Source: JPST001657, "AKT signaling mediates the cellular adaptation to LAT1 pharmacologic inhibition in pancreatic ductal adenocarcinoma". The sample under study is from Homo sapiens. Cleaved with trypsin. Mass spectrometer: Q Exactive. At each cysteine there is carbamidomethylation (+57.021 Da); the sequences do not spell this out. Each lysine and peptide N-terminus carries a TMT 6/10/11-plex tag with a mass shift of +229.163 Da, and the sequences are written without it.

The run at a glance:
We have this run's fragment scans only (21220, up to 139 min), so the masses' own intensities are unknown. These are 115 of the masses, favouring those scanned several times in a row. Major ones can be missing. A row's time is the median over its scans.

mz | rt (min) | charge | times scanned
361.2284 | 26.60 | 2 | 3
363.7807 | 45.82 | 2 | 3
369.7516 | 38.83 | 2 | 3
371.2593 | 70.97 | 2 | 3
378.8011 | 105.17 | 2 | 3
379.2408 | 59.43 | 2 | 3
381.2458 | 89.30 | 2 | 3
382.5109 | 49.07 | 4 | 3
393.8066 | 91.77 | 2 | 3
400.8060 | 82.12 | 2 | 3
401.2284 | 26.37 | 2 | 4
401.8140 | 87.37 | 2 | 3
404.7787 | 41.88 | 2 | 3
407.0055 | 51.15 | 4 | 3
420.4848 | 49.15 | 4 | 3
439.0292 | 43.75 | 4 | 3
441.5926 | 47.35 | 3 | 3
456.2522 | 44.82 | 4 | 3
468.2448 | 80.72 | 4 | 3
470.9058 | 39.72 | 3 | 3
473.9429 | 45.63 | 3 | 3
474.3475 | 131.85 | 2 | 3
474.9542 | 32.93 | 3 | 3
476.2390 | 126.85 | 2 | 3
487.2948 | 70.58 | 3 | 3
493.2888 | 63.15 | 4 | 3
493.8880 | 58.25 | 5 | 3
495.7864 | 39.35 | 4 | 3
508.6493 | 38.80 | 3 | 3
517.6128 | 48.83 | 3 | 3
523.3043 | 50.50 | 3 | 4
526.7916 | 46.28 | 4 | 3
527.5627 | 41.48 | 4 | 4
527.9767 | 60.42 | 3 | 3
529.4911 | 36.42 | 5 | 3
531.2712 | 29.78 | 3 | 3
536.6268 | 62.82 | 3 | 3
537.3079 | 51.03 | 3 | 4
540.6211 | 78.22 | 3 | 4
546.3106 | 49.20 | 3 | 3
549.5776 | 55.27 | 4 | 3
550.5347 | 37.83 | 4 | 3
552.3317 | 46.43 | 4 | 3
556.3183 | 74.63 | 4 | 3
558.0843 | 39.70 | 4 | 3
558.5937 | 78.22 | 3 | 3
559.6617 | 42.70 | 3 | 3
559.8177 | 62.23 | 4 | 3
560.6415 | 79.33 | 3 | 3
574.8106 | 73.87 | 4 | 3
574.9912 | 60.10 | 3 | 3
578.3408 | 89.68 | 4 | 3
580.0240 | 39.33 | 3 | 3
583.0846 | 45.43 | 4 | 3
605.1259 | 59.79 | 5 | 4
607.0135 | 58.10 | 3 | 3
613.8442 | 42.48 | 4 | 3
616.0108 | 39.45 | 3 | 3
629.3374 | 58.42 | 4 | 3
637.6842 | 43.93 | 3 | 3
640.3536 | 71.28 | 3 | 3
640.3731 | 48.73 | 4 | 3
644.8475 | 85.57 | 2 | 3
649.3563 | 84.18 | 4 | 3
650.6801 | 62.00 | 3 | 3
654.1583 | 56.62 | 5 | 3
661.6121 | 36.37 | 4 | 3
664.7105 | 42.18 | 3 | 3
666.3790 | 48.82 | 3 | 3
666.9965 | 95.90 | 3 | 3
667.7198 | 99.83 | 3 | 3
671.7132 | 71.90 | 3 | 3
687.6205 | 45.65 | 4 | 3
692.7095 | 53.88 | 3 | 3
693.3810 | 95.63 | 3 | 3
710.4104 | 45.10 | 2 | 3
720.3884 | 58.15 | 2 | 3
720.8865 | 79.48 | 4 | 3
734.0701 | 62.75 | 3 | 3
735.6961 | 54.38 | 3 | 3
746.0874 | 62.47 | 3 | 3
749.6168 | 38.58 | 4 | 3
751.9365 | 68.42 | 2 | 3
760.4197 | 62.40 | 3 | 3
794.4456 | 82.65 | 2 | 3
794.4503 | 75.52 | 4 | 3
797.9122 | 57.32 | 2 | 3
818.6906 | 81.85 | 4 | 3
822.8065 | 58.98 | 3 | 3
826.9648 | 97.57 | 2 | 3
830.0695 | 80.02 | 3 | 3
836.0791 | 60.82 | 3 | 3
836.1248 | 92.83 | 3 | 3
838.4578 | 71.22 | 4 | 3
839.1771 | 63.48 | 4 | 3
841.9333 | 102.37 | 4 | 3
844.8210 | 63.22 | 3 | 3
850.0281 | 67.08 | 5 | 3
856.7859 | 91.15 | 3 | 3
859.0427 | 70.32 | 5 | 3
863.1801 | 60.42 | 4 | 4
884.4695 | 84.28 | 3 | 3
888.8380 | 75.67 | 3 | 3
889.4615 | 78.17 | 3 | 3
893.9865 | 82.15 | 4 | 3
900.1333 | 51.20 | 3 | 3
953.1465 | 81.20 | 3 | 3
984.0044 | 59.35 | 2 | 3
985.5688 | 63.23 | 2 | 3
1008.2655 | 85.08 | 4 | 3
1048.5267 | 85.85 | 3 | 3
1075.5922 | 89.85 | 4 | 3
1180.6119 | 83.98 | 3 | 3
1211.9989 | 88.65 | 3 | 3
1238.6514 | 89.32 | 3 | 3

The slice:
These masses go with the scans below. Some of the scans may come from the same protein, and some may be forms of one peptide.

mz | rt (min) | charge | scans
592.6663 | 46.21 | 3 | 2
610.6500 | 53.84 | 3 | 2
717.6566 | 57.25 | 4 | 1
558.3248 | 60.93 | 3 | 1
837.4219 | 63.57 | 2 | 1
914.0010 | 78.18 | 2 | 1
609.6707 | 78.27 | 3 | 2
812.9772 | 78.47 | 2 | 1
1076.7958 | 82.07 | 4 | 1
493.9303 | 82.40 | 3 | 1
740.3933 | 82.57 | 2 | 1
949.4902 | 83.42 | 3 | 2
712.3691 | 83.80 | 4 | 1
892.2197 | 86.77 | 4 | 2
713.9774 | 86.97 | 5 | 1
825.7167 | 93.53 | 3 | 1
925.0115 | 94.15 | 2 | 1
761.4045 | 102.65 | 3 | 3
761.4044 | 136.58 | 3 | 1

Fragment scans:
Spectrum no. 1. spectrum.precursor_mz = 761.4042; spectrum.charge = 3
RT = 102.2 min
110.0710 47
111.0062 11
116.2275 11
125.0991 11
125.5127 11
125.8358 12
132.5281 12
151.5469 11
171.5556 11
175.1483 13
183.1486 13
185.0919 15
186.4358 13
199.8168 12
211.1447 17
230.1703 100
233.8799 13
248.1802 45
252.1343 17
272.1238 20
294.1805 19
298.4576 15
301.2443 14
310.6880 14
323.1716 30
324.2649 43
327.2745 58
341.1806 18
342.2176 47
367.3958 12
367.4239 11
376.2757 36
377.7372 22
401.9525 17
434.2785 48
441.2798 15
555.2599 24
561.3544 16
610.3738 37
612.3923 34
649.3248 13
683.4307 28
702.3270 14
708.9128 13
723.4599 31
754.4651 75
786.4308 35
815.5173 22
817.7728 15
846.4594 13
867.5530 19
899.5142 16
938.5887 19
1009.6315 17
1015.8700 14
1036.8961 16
Fragment matches: b4 = 612.3923 | b5 = 683.4307 | b6 = 754.4651 | b7 = 867.5530 | b8 = 938.5887 | b9 = 1009.6315 | y2-H3PO4 = 185.0919 | y3-H3PO4 = 272.1238 | whole tag = 230.1703
Plausible peptides:
1) TPALAALAALGAPGPAPTAASS[+79.9663]P (0.70)
2) TPALAALAALGAPGPAPTAAS[+79.9663]SP (0.15)
3) TPALAALAALGAPGPAPT[+79.9663]AASSP (0.05)
Positional isomers that this scan does not fully resolve.
From: Zinc finger protein castor homolog 1 (CASZ1, Q86V15)

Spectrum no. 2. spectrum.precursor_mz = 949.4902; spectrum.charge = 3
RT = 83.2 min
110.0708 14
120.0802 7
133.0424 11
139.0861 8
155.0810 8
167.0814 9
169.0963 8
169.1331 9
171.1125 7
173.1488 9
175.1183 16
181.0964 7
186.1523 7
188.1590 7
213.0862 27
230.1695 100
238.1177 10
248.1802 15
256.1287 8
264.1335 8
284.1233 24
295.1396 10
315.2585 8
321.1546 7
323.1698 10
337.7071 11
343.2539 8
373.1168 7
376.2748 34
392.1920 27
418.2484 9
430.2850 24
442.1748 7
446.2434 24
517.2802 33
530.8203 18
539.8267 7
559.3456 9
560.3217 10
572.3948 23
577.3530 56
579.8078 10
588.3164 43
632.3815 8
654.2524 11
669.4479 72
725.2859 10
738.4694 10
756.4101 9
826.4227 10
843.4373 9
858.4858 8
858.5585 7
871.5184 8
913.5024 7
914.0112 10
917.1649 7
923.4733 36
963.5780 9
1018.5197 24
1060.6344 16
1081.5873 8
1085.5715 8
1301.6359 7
Fragment matches: y1 = 175.1183 | y6 = 826.4227 | y7 = 923.4733 | b2 = 446.2434 | b3 = 517.2802 | b4 = 588.3164 | b6 = 756.4101 | b7 = 843.4373 | b9 = 1085.5715 | y2-NH3 = 321.1546 | b15-H3PO4^2+ = 913.5024 | a2 = 418.2484 | a4 = 560.3217 | int(PAS-H2O) = 238.1177 | int(PAS) = 256.1287 | imm F = 120.0802 | whole tag = 230.1695 | b15-H3PO4^2+ isotope = 914.0112
Plausible peptides:
1) SEAAPASLEGGSLKS[+79.9663]PPPFFYR (0.75)
2) SEAAPASLEGGS[+79.9663]LKSPPPFFYR (0.10)
Positional isomers that this scan does not fully resolve.
From: Protein phosphatase Slingshot homolog 1 (SSH1, Q8WYL5)

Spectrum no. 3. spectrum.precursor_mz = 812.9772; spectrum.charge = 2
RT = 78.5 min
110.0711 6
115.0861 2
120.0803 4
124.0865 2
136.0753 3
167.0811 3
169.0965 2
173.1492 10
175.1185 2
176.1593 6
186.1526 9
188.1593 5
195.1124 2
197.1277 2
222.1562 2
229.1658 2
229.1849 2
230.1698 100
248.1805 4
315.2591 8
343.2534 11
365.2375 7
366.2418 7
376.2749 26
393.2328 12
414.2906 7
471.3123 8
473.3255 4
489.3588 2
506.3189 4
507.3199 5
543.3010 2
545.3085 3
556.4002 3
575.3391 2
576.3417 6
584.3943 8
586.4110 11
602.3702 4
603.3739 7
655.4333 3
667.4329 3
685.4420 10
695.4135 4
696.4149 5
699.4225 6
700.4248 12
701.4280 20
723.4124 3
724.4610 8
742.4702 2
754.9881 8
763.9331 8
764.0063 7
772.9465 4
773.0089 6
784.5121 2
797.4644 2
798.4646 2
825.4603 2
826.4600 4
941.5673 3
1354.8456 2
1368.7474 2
Fragment matches: y1 = 376.2749 | y2 = 489.3588 | y3 = 586.4110 | b1 = 343.2534 | b2 = 414.2906 | b3 = 471.3123 | b4 = 584.3943 | b5 = 685.4420 | b6 = 784.5121 | y4-H3PO4 = 655.4333 | y5-H3PO4 = 742.4702 | b5-H2O = 667.4329 | a1 = 315.2591 | a4 = 556.4002 | whole tag = 230.1698
Plausible peptides:
1) LAGLTVSS[+79.9663]PLK via the M+1 peak (0.80)
2) LAGLTVS[+79.9663]SPLK via the M+1 peak (0.20)
Positional isomers that this scan does not fully resolve.
From: Protein phosphatase Slingshot homolog 1 (SSH1, Q8WYL5)

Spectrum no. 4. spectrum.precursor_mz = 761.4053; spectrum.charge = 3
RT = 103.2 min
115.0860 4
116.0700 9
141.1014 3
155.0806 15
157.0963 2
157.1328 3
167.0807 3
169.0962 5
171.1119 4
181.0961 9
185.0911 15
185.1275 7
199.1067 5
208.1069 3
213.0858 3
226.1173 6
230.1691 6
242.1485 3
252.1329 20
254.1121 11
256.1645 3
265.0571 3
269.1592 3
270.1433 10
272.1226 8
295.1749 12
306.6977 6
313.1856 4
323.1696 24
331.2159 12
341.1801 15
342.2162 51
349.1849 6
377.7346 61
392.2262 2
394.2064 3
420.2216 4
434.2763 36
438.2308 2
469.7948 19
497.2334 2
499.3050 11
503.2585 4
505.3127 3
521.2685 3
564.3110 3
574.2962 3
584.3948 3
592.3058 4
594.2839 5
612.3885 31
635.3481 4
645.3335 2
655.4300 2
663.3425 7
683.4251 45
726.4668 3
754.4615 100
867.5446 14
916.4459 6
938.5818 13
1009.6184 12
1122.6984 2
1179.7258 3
Fragment matches: y1 = 116.0700 | b1 = 331.2159 | b3 = 499.3050 | b4 = 612.3885 | b5 = 683.4251 | b6 = 754.4615 | b7 = 867.5446 | b8 = 938.5818 | b9 = 1009.6184 | b10 = 1122.6984 | b11 = 1179.7258 | y2-H3PO4 = 185.0911 | y2-H2O = 265.0571 | y3-H3PO4 = 272.1226 | a4 = 584.3948 | a5 = 655.4300 | a6 = 726.4668 | int(GAP) = 226.1173 | int(ALG) = 242.1485 | int(PGP) = 252.1329 | int(ALA) = 256.1645 | int(APT) = 270.1433 | int(AALG) = 313.1856 | int(APGP) = 323.1696 | int(APTA) = 341.1801 | int(PGPAP) = 420.2216 | int(PAPTA) = 438.2308 | int(PGPAPT) = 521.2685 | whole tag = 230.1691
Plausible peptides:
1) TPALAALAALGAPGPAPTAASS[+79.9663]P (0.90)
From: Zinc finger protein castor homolog 1 (CASZ1, Q86V15)

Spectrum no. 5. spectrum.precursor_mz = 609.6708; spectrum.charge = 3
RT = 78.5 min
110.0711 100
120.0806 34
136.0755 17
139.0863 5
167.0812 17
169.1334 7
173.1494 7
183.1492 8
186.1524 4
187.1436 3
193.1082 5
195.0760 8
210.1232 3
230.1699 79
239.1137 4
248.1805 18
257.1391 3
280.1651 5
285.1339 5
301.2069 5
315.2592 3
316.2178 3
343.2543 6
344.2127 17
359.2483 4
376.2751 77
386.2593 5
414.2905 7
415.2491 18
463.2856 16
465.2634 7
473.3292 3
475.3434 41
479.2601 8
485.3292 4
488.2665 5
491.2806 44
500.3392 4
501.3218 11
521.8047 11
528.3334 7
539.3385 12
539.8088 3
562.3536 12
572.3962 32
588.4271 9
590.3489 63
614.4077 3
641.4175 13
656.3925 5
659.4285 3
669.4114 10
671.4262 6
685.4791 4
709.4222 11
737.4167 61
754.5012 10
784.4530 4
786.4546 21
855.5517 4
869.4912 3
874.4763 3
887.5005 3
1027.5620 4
Fragment matches: y1 = 376.2751 | y2 = 475.3434 | y3 = 572.3962 | b1 = 344.2127 | b2 = 491.2806 | b3 = 590.3489 | b4 = 737.4167 | b5 = 874.4763 | b6^2+ = 488.2665 | y1-NH3 = 359.2483 | y4-H3PO4 = 641.4175 | y5-H3PO4 = 754.5012 | y6-H3PO4 = 855.5517 | b6-H2O^2+ = 479.2601 | a1 = 316.2178 | a2 = 463.2856 | a3 = 562.3536 | a4 = 709.4222 | int(HT) = 239.1137 | int(FH-CO) = 257.1391 | int(FH) = 285.1339 | imm H = 110.0711 | imm F = 120.0806 | whole tag = 230.1699
Plausible peptides:
1) NFVFHTLS[+79.9663]PVK (0.65)
2) NFVFHT[+79.9663]LSPVK (0.30)
Positional isomers that this scan does not fully resolve.
From: Claspin (CLSPN, Q9HAW4)

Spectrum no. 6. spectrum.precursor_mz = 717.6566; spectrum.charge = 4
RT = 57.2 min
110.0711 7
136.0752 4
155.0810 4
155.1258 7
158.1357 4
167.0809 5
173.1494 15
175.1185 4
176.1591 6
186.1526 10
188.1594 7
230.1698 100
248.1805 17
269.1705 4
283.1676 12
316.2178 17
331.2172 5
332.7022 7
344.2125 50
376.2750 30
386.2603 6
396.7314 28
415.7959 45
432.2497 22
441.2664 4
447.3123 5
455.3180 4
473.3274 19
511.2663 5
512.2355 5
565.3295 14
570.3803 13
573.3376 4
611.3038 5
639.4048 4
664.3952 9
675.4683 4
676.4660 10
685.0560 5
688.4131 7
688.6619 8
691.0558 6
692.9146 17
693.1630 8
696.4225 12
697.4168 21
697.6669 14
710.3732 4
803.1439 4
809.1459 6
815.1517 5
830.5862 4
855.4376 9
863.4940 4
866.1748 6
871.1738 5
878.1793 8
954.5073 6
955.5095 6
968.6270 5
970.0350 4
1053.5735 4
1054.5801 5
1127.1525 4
Fragment matches: y1 = 376.2750 | y3 = 830.5862 | y3^2+ = 415.7959 | b1 = 344.2125 | b2 = 441.2664 | b6 = 855.4376 | b7 = 954.5073 | b8 = 1053.5735 | a1 = 316.2178 | int(PPSTE) = 512.2355 | int(PPSTEV) = 611.3038 | whole tag = 230.1698 | b7 isotope = 955.5095 | b8 isotope = 1054.5801
Plausible peptides:
1) NPPSTEVVIKEESS[+79.9663]PKK via the M+2 peak (0.65)
2) NPPSTEVVIKEES[+79.9663]SPKK via the M+2 peak (0.10)
3) none of these (0.25)
Positional isomers that this scan does not fully resolve.
From: Protein phosphatase Slingshot homolog 1 (SSH1, Q8WYL5), if the peptide is right

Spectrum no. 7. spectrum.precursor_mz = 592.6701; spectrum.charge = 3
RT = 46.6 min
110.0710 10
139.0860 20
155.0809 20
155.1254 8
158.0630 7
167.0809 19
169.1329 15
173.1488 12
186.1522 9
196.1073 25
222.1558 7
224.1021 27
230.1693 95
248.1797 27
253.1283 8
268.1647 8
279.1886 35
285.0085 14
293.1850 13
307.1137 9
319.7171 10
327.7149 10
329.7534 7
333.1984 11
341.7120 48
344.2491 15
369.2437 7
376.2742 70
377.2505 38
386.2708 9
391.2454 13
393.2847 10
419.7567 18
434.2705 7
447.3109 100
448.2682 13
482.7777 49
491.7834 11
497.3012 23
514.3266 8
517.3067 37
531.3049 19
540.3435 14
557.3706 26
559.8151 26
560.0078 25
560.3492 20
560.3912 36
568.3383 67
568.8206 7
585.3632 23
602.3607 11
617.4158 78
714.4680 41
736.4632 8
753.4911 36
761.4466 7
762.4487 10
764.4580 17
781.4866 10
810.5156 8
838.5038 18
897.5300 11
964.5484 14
Fragment matches: y1 = 376.2742 | y2 = 447.3109 | y3 = 560.3912 | y4 = 617.4158 | y5 = 714.4680 | b1 = 386.2708 | b3 = 514.3266 | b4 = 585.3632 | b4^2+ = 293.1850 | b5^2+ = 341.7120 | b6 = 781.4866 | b6^2+ = 391.2454 | b7 = 838.5038 | b7^2+ = 419.7567 | b8^2+ = 448.2682 | y8-H3PO4 = 897.5300 | b3-NH3 = 497.3012 | b4-NH3 = 568.3383 | b5-NH3^2+ = 333.1984 | b6-NH3 = 764.4580 | b9-H3PO4 = 964.5484 | b9-H3PO4^2+ = 482.7777 | b10-H3PO4^2+ = 531.3049 | b11-H3PO4^2+ = 559.8151 | a4 = 557.3706 | a6 = 753.4911 | a7 = 810.5156 | parent-H3PO4^3+ = 560.0078 | int(PG) = 155.0809 | int(APV) = 268.1647 | whole tag = 230.1693
Plausible peptides:
1) RAGAPVGGS[+79.9663]PGLAK (0.99)
From: Helicase SRCAP (SRCAP, Q6ZRS2)

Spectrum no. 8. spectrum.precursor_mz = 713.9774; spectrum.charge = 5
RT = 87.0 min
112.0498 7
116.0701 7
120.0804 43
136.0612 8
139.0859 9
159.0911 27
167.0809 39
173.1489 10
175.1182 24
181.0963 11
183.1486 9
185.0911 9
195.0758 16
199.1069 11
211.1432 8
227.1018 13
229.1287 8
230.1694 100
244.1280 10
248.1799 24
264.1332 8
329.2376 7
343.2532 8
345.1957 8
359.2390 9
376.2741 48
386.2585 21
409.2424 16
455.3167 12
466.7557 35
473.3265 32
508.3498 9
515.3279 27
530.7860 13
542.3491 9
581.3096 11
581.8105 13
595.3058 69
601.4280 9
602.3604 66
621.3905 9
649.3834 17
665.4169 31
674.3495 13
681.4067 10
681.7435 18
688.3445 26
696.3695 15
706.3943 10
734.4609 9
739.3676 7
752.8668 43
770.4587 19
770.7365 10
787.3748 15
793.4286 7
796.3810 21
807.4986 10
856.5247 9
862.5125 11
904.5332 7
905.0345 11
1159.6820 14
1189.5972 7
Fragment matches: y1 = 175.1182 | y3 = 359.2390 | y5 = 515.3279 | y6 = 602.3604 | y8 = 862.5125 | y11 = 1159.6820 | y13^2+ = 807.4986 | b1 = 345.1957 | b3^2+ = 409.2424 | b4^2+ = 466.7557 | b5^2+ = 530.7860 | b6 = 1189.5972 | b6^2+ = 595.3058 | b7^2+ = 688.3445 | b8^2+ = 752.8668 | b9^2+ = 796.3810 | y2-NH3 = 229.1287 | b9-H2O^2+ = 787.3748 | int(SP-H2O) = 167.0809 | int(PT-H2O) = 181.0963 | int(SP) = 185.0911 | int(PT) = 199.1069 | int(SGV) = 244.1280 | int(PK) = 455.3167 | imm F = 120.0804 | imm W = 159.0911 | whole tag = 230.1694
Plausible peptides:
1) DKDDQEWESPS[+79.9663]PPKPTVFISGVIAR (0.60)
2) DKDDQEWES[+79.9663]PSPPKPTVFISGVIAR (0.35)
Positional isomers that this scan does not fully resolve.
From: Death-associated protein 1 (DAP, P51397)

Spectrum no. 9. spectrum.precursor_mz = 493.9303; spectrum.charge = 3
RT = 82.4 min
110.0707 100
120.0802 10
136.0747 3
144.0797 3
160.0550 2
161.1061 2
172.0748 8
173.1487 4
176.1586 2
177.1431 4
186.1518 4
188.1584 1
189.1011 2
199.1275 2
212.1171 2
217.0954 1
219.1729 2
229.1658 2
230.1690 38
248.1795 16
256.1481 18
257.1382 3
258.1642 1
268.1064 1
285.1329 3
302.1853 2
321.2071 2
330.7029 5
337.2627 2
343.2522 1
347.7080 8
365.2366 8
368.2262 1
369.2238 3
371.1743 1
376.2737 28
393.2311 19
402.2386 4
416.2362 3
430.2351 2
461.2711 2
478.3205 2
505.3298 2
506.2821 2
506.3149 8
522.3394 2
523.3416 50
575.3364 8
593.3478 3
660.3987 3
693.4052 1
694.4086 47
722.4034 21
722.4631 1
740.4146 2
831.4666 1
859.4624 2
Fragment matches: y1 = 376.2737 | y2 = 523.3416 | y3 = 660.3987 | y3^2+ = 330.7029 | b1 = 393.2311 | b2 = 506.3149 | y2-H2O = 505.3298 | b3-H3PO4 = 575.3364 | b4-H3PO4 = 722.4034 | b5-H3PO4 = 859.4624 | b5-H3PO4^2+ = 430.2351 | a1 = 365.2366 | a2 = 478.3205 | parent-H3PO4^3+ = 461.2711 | int(FH-CO) = 257.1382 | int(FH) = 285.1329 | imm H = 110.0707 | imm F = 120.0802 | imm Y = 136.0747 | whole tag = 230.1690
Plausible peptides:
1) YLS[+79.9663]FHFK (0.99)
From: Biliverdin reductase A (BLVRA, P53004)

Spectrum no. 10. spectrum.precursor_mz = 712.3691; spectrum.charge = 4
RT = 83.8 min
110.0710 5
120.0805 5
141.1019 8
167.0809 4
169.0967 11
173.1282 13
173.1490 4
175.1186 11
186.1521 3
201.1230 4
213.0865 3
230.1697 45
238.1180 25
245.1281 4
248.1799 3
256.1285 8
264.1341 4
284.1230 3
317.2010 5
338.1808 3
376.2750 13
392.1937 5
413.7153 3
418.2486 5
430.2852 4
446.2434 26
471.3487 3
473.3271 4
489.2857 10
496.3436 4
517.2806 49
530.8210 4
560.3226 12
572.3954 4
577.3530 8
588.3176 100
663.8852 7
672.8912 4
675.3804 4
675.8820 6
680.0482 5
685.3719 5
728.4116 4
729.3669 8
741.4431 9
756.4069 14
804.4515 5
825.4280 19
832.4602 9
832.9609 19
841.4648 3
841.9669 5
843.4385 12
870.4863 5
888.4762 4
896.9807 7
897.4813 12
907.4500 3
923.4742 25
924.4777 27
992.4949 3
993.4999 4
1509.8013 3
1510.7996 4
Fragment matches: y1 = 175.1186 | y2 = 338.1808 | y5 = 729.3669 | y6^2+ = 413.7153 | y7 = 923.4742 | b1 = 317.2010 | b2 = 446.2434 | b3 = 517.2806 | b4 = 588.3176 | b5 = 685.3719 | b6 = 756.4069 | b7 = 843.4385 | y8-H3PO4 = 992.4949 | y9-H3PO4^2+ = 675.3804 | y13-H3PO4^2+ = 832.4602 | y14-H3PO4^2+ = 896.9807 | y15-H2O^2+ = 993.4999 | b7-H2O = 825.4280 | b14-NH3^2+ = 870.4863 | a2 = 418.2486 | a3 = 489.2857 | a4 = 560.3226 | a6 = 728.4116 | int(AP-CO) = 141.1019 | int(AP) = 169.0967 | int(SL-CO) = 173.1282 | int(SL) = 201.1230 | int(PAS-H2O) = 238.1180 | int(PF) = 245.1281 | int(PAS) = 256.1285 | int(PFF) = 392.1937 | int(LK) = 471.3487 | imm F = 120.0805 | whole tag = 230.1697 | y9-H3PO4^2+ isotope = 675.8820 | y13-H3PO4^2+ isotope = 832.9609 | y14-H3PO4^2+ isotope = 897.4813 | y7 isotope = 924.4777
Plausible peptides:
1) SEAAPASLEGGSLKS[+79.9663]PPPFFYR (0.98)
From: Protein phosphatase Slingshot homolog 1 (SSH1, Q8WYL5)

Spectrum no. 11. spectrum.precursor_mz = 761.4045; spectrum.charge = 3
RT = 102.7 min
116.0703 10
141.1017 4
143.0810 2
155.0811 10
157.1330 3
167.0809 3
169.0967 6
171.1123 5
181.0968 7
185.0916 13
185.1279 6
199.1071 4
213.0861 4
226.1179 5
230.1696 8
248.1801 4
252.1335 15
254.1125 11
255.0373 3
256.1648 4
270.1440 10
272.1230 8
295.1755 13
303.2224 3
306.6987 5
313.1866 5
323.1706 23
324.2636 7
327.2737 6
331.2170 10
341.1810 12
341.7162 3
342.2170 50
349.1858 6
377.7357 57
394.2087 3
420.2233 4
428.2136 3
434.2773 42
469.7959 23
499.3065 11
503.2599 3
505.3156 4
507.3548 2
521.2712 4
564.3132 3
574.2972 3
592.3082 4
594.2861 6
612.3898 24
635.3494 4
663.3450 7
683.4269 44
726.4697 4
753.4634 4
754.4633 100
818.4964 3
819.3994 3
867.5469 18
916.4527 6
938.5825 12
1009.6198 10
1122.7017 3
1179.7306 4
Same precursor as scan 4. Shared peaks include scan 4's b5, b6, b7, b8, b9, b10, b11 and y1.
Fragment matches: y1 = 116.0703 | b1 = 331.2170 | b3 = 499.3065 | b4 = 612.3898 | b5 = 683.4269 | b6 = 754.4633 | b7 = 867.5469 | b8 = 938.5825 | b9 = 1009.6198 | b10 = 1122.7017 | b11 = 1179.7306 | y2-H3PO4 = 185.0916 | y3-H3PO4 = 272.1230 | a1 = 303.2224 | a6 = 726.4697 | int(GAP) = 226.1179 | int(PGP) = 252.1335 | int(ALA) = 256.1648 | int(APT) = 270.1440 | int(AALG) = 313.1866 | int(APGP) = 323.1706 | int(APTA) = 341.1810 | int(PGPAP) = 420.2233 | int(PTAAS) = 428.2136 | int(PGPAPT) = 521.2712 | whole tag = 230.1696
Plausible peptides:
1) TPALAALAALGAPGPAPTAASS[+79.9663]P (0.80)
2) TPALAALAALGAPGPAPTAAS[+79.9663]SP (0.10)
3) TPALAALAALGAPGPAPT[+79.9663]AASSP (0.05)
Positional isomers that this scan does not fully resolve.
From: Zinc finger protein castor homolog 1 (CASZ1, Q86V15)

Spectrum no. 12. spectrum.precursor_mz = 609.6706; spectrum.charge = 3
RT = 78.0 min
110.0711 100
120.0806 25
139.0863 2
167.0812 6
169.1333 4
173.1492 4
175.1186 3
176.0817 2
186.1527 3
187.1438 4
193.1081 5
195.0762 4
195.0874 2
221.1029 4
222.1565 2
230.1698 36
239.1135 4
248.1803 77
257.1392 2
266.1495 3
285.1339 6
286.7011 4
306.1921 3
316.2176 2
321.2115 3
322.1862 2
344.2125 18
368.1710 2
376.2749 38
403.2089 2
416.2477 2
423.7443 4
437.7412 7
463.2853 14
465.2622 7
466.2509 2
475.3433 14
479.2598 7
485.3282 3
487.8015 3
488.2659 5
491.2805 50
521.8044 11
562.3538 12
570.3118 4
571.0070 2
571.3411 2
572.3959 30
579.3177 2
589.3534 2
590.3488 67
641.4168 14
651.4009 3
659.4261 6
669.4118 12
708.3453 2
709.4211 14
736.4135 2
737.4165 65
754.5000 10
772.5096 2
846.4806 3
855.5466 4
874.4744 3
Fragment matches: y1 = 376.2749 | y2 = 475.3433 | y3 = 572.3959 | y3^2+ = 286.7011 | y4 = 659.4261 | y5 = 772.5096 | b1 = 344.2125 | b2 = 491.2805 | b3 = 590.3488 | b4 = 737.4165 | b5 = 874.4744 | b5^2+ = 437.7412 | y4-H2O = 641.4168 | y4-H2O^2+ = 321.2115 | y5-H2O = 754.5000 | y6-H3PO4 = 855.5466 | b6-H3PO4^2+ = 479.2598 | b8-H3PO4^2+ = 579.3177 | a1 = 316.2176 | a2 = 463.2853 | a3 = 562.3538 | a4 = 709.4211 | a5 = 846.4806 | int(FH-CO) = 257.1392 | int(FH) = 285.1339 | imm H = 110.0711 | imm F = 120.0806 | whole tag = 230.1698
Plausible peptides:
1) NFVFHT[+79.9663]LSPVK (0.60)
2) NFVFHTLS[+79.9663]PVK (0.40)
Positional isomers that this scan does not fully resolve.
From: Claspin (CLSPN, Q9HAW4)

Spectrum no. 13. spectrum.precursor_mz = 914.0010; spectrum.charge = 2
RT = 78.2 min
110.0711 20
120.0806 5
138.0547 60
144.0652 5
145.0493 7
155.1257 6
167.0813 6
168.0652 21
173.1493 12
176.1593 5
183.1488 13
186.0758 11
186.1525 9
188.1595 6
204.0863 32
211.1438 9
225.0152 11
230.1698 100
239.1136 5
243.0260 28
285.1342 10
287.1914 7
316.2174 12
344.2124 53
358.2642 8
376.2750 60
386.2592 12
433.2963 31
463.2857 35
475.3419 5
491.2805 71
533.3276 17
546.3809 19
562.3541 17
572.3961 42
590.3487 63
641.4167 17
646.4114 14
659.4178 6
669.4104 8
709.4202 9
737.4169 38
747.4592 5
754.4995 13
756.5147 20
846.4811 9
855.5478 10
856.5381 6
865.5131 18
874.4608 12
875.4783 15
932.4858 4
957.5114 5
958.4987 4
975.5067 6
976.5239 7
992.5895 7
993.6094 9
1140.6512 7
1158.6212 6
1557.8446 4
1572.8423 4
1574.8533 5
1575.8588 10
Fragment matches: y1 = 376.2750 | y2 = 475.3419 | y3 = 572.3961 | b1 = 344.2124 | b2 = 491.2805 | b3 = 590.3487 | b4 = 737.4169 | y1-H2O = 358.2642 | y4-H3PO4 = 641.4167 | y5-H3PO4 = 754.4995 | y6-H3PO4 = 855.5478 | b6-H2O = 957.5114 | b6-NH3 = 958.4987 | a1 = 316.2174 | a2 = 463.2857 | a3 = 562.3541 | a4 = 709.4202 | int(HT) = 239.1136 | int(FH) = 285.1342 | imm H = 110.0711 | imm F = 120.0806 | whole tag = 230.1698
Plausible peptides:
1) NFVFHTLS[+79.9663]PVK (0.99)
From: Claspin (CLSPN, Q9HAW4)

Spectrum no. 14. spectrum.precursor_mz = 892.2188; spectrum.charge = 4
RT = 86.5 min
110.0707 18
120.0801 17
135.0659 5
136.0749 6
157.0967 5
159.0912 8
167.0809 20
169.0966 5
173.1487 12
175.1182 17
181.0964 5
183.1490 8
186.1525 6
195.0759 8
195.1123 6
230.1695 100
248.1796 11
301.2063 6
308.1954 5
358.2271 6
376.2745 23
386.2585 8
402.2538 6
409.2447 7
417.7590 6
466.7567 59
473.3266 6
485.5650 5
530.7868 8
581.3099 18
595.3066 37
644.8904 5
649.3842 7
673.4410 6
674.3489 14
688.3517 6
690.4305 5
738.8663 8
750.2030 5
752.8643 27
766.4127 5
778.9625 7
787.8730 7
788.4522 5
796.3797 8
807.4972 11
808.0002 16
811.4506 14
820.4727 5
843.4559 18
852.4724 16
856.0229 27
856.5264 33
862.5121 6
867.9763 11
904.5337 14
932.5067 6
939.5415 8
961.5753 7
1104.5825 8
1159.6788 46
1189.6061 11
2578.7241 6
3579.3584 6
Fragment matches: y1 = 175.1182 | y7^2+ = 358.2271 | y8 = 862.5121 | y9 = 961.5753 | y11 = 1159.6788 | y13^2+ = 807.4972 | y14^2+ = 856.0229 | b3^2+ = 409.2447 | b4 = 932.5067 | b4^2+ = 466.7567 | b5^2+ = 530.7868 | b6 = 1189.6061 | b6^2+ = 595.3066 | b7^2+ = 688.3517 | b8^2+ = 752.8643 | b9^2+ = 796.3797 | b9-NH3^2+ = 787.8730 | imm F = 120.0801 | imm W = 159.0912 | whole tag = 230.1695 | y13^2+ isotope = 808.0002 | y14^2+ isotope = 856.5264
Plausible peptides:
1) DKDDQEWESPS[+79.9663]PPKPTVFISGVIAR (0.90)
2) DKDDQEWES[+79.9663]PSPPKPTVFISGVIAR (0.10)
Positional isomers that this scan does not fully resolve.
From: Death-associated protein 1 (DAP, P51397)

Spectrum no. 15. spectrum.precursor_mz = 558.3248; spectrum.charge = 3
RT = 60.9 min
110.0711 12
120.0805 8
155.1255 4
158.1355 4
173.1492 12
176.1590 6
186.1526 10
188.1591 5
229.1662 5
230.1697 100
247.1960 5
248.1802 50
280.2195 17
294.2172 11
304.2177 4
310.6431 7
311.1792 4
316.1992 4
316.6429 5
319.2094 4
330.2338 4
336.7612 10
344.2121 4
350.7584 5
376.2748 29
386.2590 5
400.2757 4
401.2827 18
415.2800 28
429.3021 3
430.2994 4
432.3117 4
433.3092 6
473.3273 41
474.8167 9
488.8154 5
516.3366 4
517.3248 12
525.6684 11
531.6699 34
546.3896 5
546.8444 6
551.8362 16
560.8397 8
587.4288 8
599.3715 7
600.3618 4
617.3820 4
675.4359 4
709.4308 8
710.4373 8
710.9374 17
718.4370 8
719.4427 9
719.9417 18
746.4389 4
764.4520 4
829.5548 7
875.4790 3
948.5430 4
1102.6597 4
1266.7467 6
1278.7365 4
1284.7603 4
Fragment matches: y1 = 376.2748 | y2 = 473.3273 | b1 = 587.4288 | b1^2+ = 294.2172 | b2^2+ = 350.7584 | b3 = 829.5548 | b3^2+ = 415.2800 | b4^2+ = 488.8154 | b5^2+ = 517.3248 | y4-H3PO4 = 599.3715 | y5-H3PO4 = 746.4389 | y6-H3PO4 = 875.4790 | b6-H3PO4 = 1102.6597 | b6-H3PO4^2+ = 551.8362 | b7-H3PO4^2+ = 600.3618 | parent-H3PO4^3+ = 525.6684 | imm F = 120.0805 | whole tag = 230.1697
Plausible peptides:
1) KLEFGS[+79.9663]PK (0.99)
From: Protein phosphatase Slingshot homolog 1 (SSH1, Q8WYL5)

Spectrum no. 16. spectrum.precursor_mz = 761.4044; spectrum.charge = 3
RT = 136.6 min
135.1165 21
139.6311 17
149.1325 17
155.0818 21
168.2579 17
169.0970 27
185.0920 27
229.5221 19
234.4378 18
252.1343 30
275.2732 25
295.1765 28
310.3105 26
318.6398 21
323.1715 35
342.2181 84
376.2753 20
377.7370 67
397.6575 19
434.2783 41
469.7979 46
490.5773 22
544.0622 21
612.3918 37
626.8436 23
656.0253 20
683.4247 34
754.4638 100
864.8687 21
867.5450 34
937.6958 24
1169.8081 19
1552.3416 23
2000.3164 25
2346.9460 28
Fragment matches: b4 = 612.3918 | b5 = 683.4247 | b6 = 754.4638 | b7 = 867.5450 | y2-H3PO4 = 185.0920 | int(PGP) = 252.1343 | int(APGP) = 323.1715
Plausible peptides:
1) TPALAALAALGAPGPAPTAASS[+79.9663]P (0.45)
2) TPALAALAALGAPGPAPT[+79.9663]AASSP (0.05)
3) TPALAALAALGAPGPAPTAAS[+79.9663]SP (0.05)
4) none of these (0.45)
Positional isomers that this scan does not fully resolve.
From: Zinc finger protein castor homolog 1 (CASZ1, Q86V15), if the peptide is right

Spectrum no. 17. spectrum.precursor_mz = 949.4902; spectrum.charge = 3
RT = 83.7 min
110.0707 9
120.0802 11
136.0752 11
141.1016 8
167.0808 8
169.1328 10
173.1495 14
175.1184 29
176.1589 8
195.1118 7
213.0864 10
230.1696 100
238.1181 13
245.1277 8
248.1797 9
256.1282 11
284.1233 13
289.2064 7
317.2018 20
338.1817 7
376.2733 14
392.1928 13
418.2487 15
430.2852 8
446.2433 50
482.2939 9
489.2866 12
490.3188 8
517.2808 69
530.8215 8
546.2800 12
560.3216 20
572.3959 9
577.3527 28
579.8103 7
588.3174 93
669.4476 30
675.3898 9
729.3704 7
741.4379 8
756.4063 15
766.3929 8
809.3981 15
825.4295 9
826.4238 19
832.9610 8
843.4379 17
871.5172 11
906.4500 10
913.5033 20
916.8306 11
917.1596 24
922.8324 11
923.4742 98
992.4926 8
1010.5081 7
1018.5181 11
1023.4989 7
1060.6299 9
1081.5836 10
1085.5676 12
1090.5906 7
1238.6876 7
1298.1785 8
Same neutral mass as scan 10, at another charge and at about the same time. Shared peaks include scan 10's b3, b4, b6, b7, y1, y2, y5 and y7.
Fragment matches: y1 = 175.1184 | y2 = 338.1817 | y5 = 729.3704 | y6 = 826.4238 | y7 = 923.4742 | b1 = 317.2018 | b2 = 446.2433 | b3 = 517.2808 | b4 = 588.3174 | b6 = 756.4063 | b7 = 843.4379 | b9 = 1085.5676 | y6-NH3 = 809.3981 | y7-NH3 = 906.4500 | y8-H3PO4 = 992.4926 | b7-H2O = 825.4295 | b15-H3PO4^2+ = 913.5033 | a1 = 289.2064 | a2 = 418.2487 | a3 = 489.2866 | a4 = 560.3216 | parent-H3PO4^3+ = 916.8306 | int(PP) = 195.1118 | int(PAS-H2O) = 238.1181 | int(PF) = 245.1277 | int(PAS) = 256.1282 | int(PFF) = 392.1928 | imm F = 120.0802 | imm Y = 136.0752 | whole tag = 230.1696 | parent-H3PO4^3+ isotope = 917.1596
Plausible peptides:
1) SEAAPASLEGGSLKS[+79.9663]PPPFFYR (0.85)
2) SEAAPASLEGGS[+79.9663]LKSPPPFFYR (0.15)
Positional isomers that this scan does not fully resolve.
From: Protein phosphatase Slingshot homolog 1 (SSH1, Q8WYL5)

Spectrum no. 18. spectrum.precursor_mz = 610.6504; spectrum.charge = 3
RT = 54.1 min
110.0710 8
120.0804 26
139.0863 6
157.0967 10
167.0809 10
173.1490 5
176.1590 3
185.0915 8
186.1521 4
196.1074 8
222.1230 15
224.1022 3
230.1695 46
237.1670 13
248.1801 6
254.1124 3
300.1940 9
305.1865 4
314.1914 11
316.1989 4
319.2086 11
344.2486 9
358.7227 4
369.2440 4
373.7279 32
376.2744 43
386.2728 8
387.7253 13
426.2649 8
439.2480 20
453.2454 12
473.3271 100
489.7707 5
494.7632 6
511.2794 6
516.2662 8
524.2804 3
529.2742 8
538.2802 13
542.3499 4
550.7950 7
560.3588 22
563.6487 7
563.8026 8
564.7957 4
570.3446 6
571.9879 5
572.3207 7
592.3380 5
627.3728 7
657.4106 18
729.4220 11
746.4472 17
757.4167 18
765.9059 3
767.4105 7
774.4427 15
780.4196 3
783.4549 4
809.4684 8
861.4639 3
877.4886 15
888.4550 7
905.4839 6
Fragment matches: y1 = 376.2744 | y2 = 473.3271 | y2^2+ = 237.1670 | y3 = 560.3588 | y4 = 657.4106 | b1 = 386.2728 | b4 = 627.3728 | b4^2+ = 314.1914 | b5 = 774.4427 | b5^2+ = 387.7253 | b6 = 905.4839 | b6^2+ = 453.2454 | y3-H2O = 542.3499 | b2-NH3 = 426.2649 | b4-H2O^2+ = 305.1865 | b5-NH3 = 757.4167 | b6-NH3 = 888.4550 | b7-H3PO4^2+ = 494.7632 | b8-H3PO4^2+ = 538.2802 | a5 = 746.4472 | a6 = 877.4886 | int(PS-CO) = 157.0967 | int(PS-H2O) = 167.0809 | int(PS) = 185.0915 | imm F = 120.0804 | whole tag = 230.1695
Plausible peptides:
1) RGPSFMT[+79.9663]SPSPK (0.70)
2) RGPSFMTS[+79.9663]PSPK (0.30)
Positional isomers that this scan does not fully resolve.
From: Claspin (CLSPN, Q9HAW4)

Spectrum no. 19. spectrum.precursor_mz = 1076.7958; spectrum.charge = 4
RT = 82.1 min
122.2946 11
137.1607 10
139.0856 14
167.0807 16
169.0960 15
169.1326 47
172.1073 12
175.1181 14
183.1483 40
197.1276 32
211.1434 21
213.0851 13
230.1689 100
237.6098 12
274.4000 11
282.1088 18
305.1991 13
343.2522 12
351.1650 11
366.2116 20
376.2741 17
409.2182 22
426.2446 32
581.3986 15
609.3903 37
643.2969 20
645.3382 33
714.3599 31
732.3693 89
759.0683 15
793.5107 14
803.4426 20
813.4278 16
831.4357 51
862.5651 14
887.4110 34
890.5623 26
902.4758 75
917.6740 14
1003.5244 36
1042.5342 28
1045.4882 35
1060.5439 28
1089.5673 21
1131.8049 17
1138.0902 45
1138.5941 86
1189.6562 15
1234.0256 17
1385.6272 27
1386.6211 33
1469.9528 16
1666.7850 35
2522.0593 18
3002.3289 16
Fragment matches: y1 = 175.1181 | y4 = 426.2446 | y6 = 643.2969 | y8 = 887.4110 | y10 = 1045.4882 | y14 = 1385.6272 | y17 = 1666.7850 | y20^2+ = 1089.5673 | y21^2+ = 1138.0902 | y21^3+ = 759.0683 | b5 = 645.3382 | b6 = 732.3693 | b7 = 831.4357 | b8 = 902.4758 | b9 = 1003.5244 | b10 = 1060.5439 | y4-NH3 = 409.2182 | b6-H2O = 714.3599 | b7-H2O = 813.4278 | b10-H2O = 1042.5342 | a7 = 803.4426 | int(PA) = 169.0960 | int(PV-CO) = 169.1326 | int(PL-CO) = 183.1483 | int(PV) = 197.1276 | int(PL) = 211.1434 | int(PD) = 213.0851 | int(PPGK) = 609.3903 | int(PGKPAL) = 793.5107 | whole tag = 230.1689 | y21^2+ isotope = 1138.5941 | y14 isotope = 1386.6211
Plausible peptides:
1) EGGTASVATGPDS[+79.9663]PSPVPLPPGKPALPGADGTPFGCPPGR (0.50)
2) EGGTASVATGPDSPS[+79.9663]PVPLPPGKPALPGADGTPFGCPPGR (0.40)
Positional isomers that this scan does not fully resolve.
From: Sterile alpha motif domain-containing protein 1 (SAMD1, Q6SPF0)

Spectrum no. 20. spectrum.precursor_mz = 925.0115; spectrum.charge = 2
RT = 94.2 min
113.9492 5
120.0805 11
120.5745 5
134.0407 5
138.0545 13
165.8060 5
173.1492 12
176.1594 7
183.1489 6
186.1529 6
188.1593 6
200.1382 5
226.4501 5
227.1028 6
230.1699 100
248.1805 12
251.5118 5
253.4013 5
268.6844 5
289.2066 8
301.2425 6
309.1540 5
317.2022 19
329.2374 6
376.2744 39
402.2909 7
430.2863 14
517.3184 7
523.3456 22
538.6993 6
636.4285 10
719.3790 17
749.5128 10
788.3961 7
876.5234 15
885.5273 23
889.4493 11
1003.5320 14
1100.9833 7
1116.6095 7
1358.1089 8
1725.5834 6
Fragment matches: y1 = 376.2744 | y2 = 523.3456 | y3 = 636.4285 | y4 = 749.5128 | b1 = 317.2022 | b2 = 430.2863 | b3 = 517.3184 | b5 = 719.3790 | b6-H3PO4 = 788.3961 | b7-H3PO4 = 889.4493 | a1 = 289.2066 | a2 = 402.2909 | imm F = 120.0805 | whole tag = 230.1699
Plausible peptides:
1) SLSSDS[+79.9663]TLLLFK (0.75)
2) SLSSDST[+79.9663]LLLFK (0.20)
Positional isomers that this scan does not fully resolve.
From: Claspin (CLSPN, Q9HAW4)

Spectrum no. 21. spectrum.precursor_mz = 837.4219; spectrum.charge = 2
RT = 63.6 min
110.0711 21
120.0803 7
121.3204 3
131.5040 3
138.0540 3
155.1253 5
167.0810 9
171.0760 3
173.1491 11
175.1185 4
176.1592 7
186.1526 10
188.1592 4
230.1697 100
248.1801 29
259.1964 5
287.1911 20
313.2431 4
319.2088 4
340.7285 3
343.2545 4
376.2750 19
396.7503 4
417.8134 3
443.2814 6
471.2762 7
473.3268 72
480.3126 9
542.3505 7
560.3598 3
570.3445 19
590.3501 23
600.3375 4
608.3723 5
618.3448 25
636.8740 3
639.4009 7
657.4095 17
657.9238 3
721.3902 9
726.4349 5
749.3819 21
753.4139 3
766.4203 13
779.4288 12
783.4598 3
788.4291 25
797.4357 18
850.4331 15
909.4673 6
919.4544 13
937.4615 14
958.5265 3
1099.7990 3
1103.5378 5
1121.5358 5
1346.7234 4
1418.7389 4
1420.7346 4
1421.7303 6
Fragment matches: y1 = 376.2750 | y2 = 473.3268 | y3 = 560.3598 | y4 = 657.4095 | b1 = 287.1911 | b3 = 471.2762 | b4 = 618.3448 | b5 = 749.3819 | b6 = 850.4331 | y3-H2O = 542.3505 | y4-H2O = 639.4009 | y5-H3PO4 = 726.4349 | y7-H3PO4 = 958.5265 | b4-H2O = 600.3375 | b7-H3PO4 = 919.4544 | b9-H3PO4 = 1103.5378 | a1 = 259.1964 | a3 = 443.2814 | a4 = 590.3501 | a5 = 721.3902 | parent-H3PO4^2+ = 788.4291 | imm F = 120.0803 | whole tag = 230.1697
Plausible peptides:
1) GPSFMTS[+79.9663]PSPK (0.75)
2) GPSFMTSPS[+79.9663]PK (0.25)
Positional isomers that this scan does not fully resolve.
From: Claspin (CLSPN, Q9HAW4)

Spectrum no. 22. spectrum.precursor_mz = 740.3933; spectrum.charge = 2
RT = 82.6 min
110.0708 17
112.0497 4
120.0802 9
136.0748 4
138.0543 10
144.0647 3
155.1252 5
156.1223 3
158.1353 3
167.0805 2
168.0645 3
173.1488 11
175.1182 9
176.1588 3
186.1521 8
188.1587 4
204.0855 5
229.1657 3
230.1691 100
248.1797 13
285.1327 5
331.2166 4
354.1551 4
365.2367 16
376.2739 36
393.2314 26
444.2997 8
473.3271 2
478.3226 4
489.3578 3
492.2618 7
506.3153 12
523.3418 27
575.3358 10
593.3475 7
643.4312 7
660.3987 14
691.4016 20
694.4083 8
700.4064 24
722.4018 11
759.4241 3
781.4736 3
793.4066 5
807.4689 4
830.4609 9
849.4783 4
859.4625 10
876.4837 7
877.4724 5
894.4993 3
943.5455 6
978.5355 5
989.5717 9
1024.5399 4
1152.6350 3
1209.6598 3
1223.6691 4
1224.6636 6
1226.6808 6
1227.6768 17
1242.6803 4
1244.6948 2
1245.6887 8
The same neutral mass as scan 9, in a different charge state and at about the same time. The peaks in common include scan 9's b1, b2, y1, y2 and y3.
Fragment matches: y1 = 376.2739 | y2 = 523.3418 | y3 = 660.3987 | y4 = 807.4689 | b1 = 393.2314 | b2 = 506.3153 | y5-H3PO4 = 876.4837 | y6-H3PO4 = 989.5717 | b3-H3PO4 = 575.3358 | b4-H3PO4 = 722.4018 | b5-H3PO4 = 859.4625 | a1 = 365.2367 | a2 = 478.3226 | parent-H3PO4^2+ = 691.4016 | imm H = 110.0708 | imm F = 120.0802 | imm Y = 136.0748 | whole tag = 230.1691
Plausible peptides:
1) YLS[+79.9663]FHFK (0.99)
From: Biliverdin reductase A (BLVRA, P53004)

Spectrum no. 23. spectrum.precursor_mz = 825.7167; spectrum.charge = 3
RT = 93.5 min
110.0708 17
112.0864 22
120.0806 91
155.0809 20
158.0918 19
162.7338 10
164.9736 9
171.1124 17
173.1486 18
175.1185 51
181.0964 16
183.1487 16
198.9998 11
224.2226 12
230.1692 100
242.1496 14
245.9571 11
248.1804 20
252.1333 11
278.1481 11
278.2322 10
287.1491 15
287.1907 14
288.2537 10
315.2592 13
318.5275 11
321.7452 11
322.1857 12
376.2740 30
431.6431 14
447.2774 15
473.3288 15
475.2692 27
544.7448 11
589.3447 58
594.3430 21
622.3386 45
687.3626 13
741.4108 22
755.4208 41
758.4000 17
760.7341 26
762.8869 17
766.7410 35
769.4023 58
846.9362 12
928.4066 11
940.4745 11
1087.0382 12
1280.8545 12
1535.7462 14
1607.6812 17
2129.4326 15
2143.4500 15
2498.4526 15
Fragment matches: y1 = 175.1185 | y2 = 322.1857 | y5 = 589.3447 | b1 = 287.1907 | b3 = 475.2692 | b4 = 622.3386 | b5 = 769.4023 | y1-NH3 = 158.0918 | y7-H3PO4 = 755.4208 | b13-H3PO4^2+ = 762.8869 | a3 = 447.2774 | a4 = 594.3430 | a5 = 741.4108 | imm R-NH3 = 112.0864 | imm F = 120.0806 | whole tag = 230.1692
Plausible peptides:
1) GTSFFPTAGGFRS[+79.9663]PS[+79.9663]PGLFR (0.85)
2) none of these (0.15)
From: Claspin (CLSPN, Q9HAW4)

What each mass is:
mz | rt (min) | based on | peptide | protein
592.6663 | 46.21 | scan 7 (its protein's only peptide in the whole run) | RAGAPVGGS[+79.9663]PGLAK | SRCAP (rests on one peptide)
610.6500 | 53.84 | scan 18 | RGPSFMT[+79.9663]SPSPK (site uncertain) | CLSPN
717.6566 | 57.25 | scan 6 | NPPSTEVVIKEESS[+79.9663]PKK via the M+2 peak (uncertain) | SSH1, if the peptide is right
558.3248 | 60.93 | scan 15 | KLEFGS[+79.9663]PK | SSH1
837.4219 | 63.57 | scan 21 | GPSFMTS[+79.9663]PSPK (site uncertain) | CLSPN
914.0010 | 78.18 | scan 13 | NFVFHTLS[+79.9663]PVK | CLSPN
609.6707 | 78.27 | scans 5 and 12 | NFVFHTLS[+79.9663]PVK (site uncertain) | CLSPN
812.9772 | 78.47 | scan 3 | LAGLTVSS[+79.9663]PLK via the M+1 peak (site uncertain) | SSH1
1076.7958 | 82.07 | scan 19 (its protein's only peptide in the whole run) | EGGTASVATGPDS[+79.9663]PSPVPLPPGKPALPGADGTPFGCPPGR (site uncertain) | SAMD1 (rests on one peptide)
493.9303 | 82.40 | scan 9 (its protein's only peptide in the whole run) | YLS[+79.9663]FHFK | BLVRA (rests on one peptide)
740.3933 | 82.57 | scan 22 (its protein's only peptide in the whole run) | YLS[+79.9663]FHFK | BLVRA (rests on one peptide)
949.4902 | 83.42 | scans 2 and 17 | SEAAPASLEGGSLKS[+79.9663]PPPFFYR (site uncertain) | SSH1
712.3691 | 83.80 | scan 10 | SEAAPASLEGGSLKS[+79.9663]PPPFFYR | SSH1
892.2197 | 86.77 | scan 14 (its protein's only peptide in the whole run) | DKDDQEWESPS[+79.9663]PPKPTVFISGVIAR (site uncertain) | DAP (rests on one peptide)
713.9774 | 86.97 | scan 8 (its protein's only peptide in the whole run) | DKDDQEWESPS[+79.9663]PPKPTVFISGVIAR (site uncertain) | DAP (rests on one peptide)
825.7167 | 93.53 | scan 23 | GTSFFPTAGGFRS[+79.9663]PS[+79.9663]PGLFR | CLSPN
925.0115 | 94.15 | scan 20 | SLSSDS[+79.9663]TLLLFK (site uncertain) | CLSPN
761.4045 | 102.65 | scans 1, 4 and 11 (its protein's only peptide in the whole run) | TPALAALAALGAPGPAPTAASS[+79.9663]P | CASZ1 (rests on one peptide)
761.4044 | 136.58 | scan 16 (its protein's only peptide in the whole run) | TPALAALAALGAPGPAPTAASS[+79.9663]P (only a guess) | CASZ1, if the peptide is right (rests on one peptide)

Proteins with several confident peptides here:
- Scans 2, 3, 10, 15 and 17: 3 peptides of Protein phosphatase Slingshot homolog 1 (SSH1, Q8WYL5). These scans cover residues 571-578, 883-904 and 964-974 of its 1049 residues. Scan 6 may belong here too.
- Scans 5, 12, 13, 18, 20, 21 and 23: 5 peptides of Claspin (CLSPN, Q9HAW4). These scans cover residues 718-729, 796-815, 1282-1292 and 1307-1318 of its 1339 residues.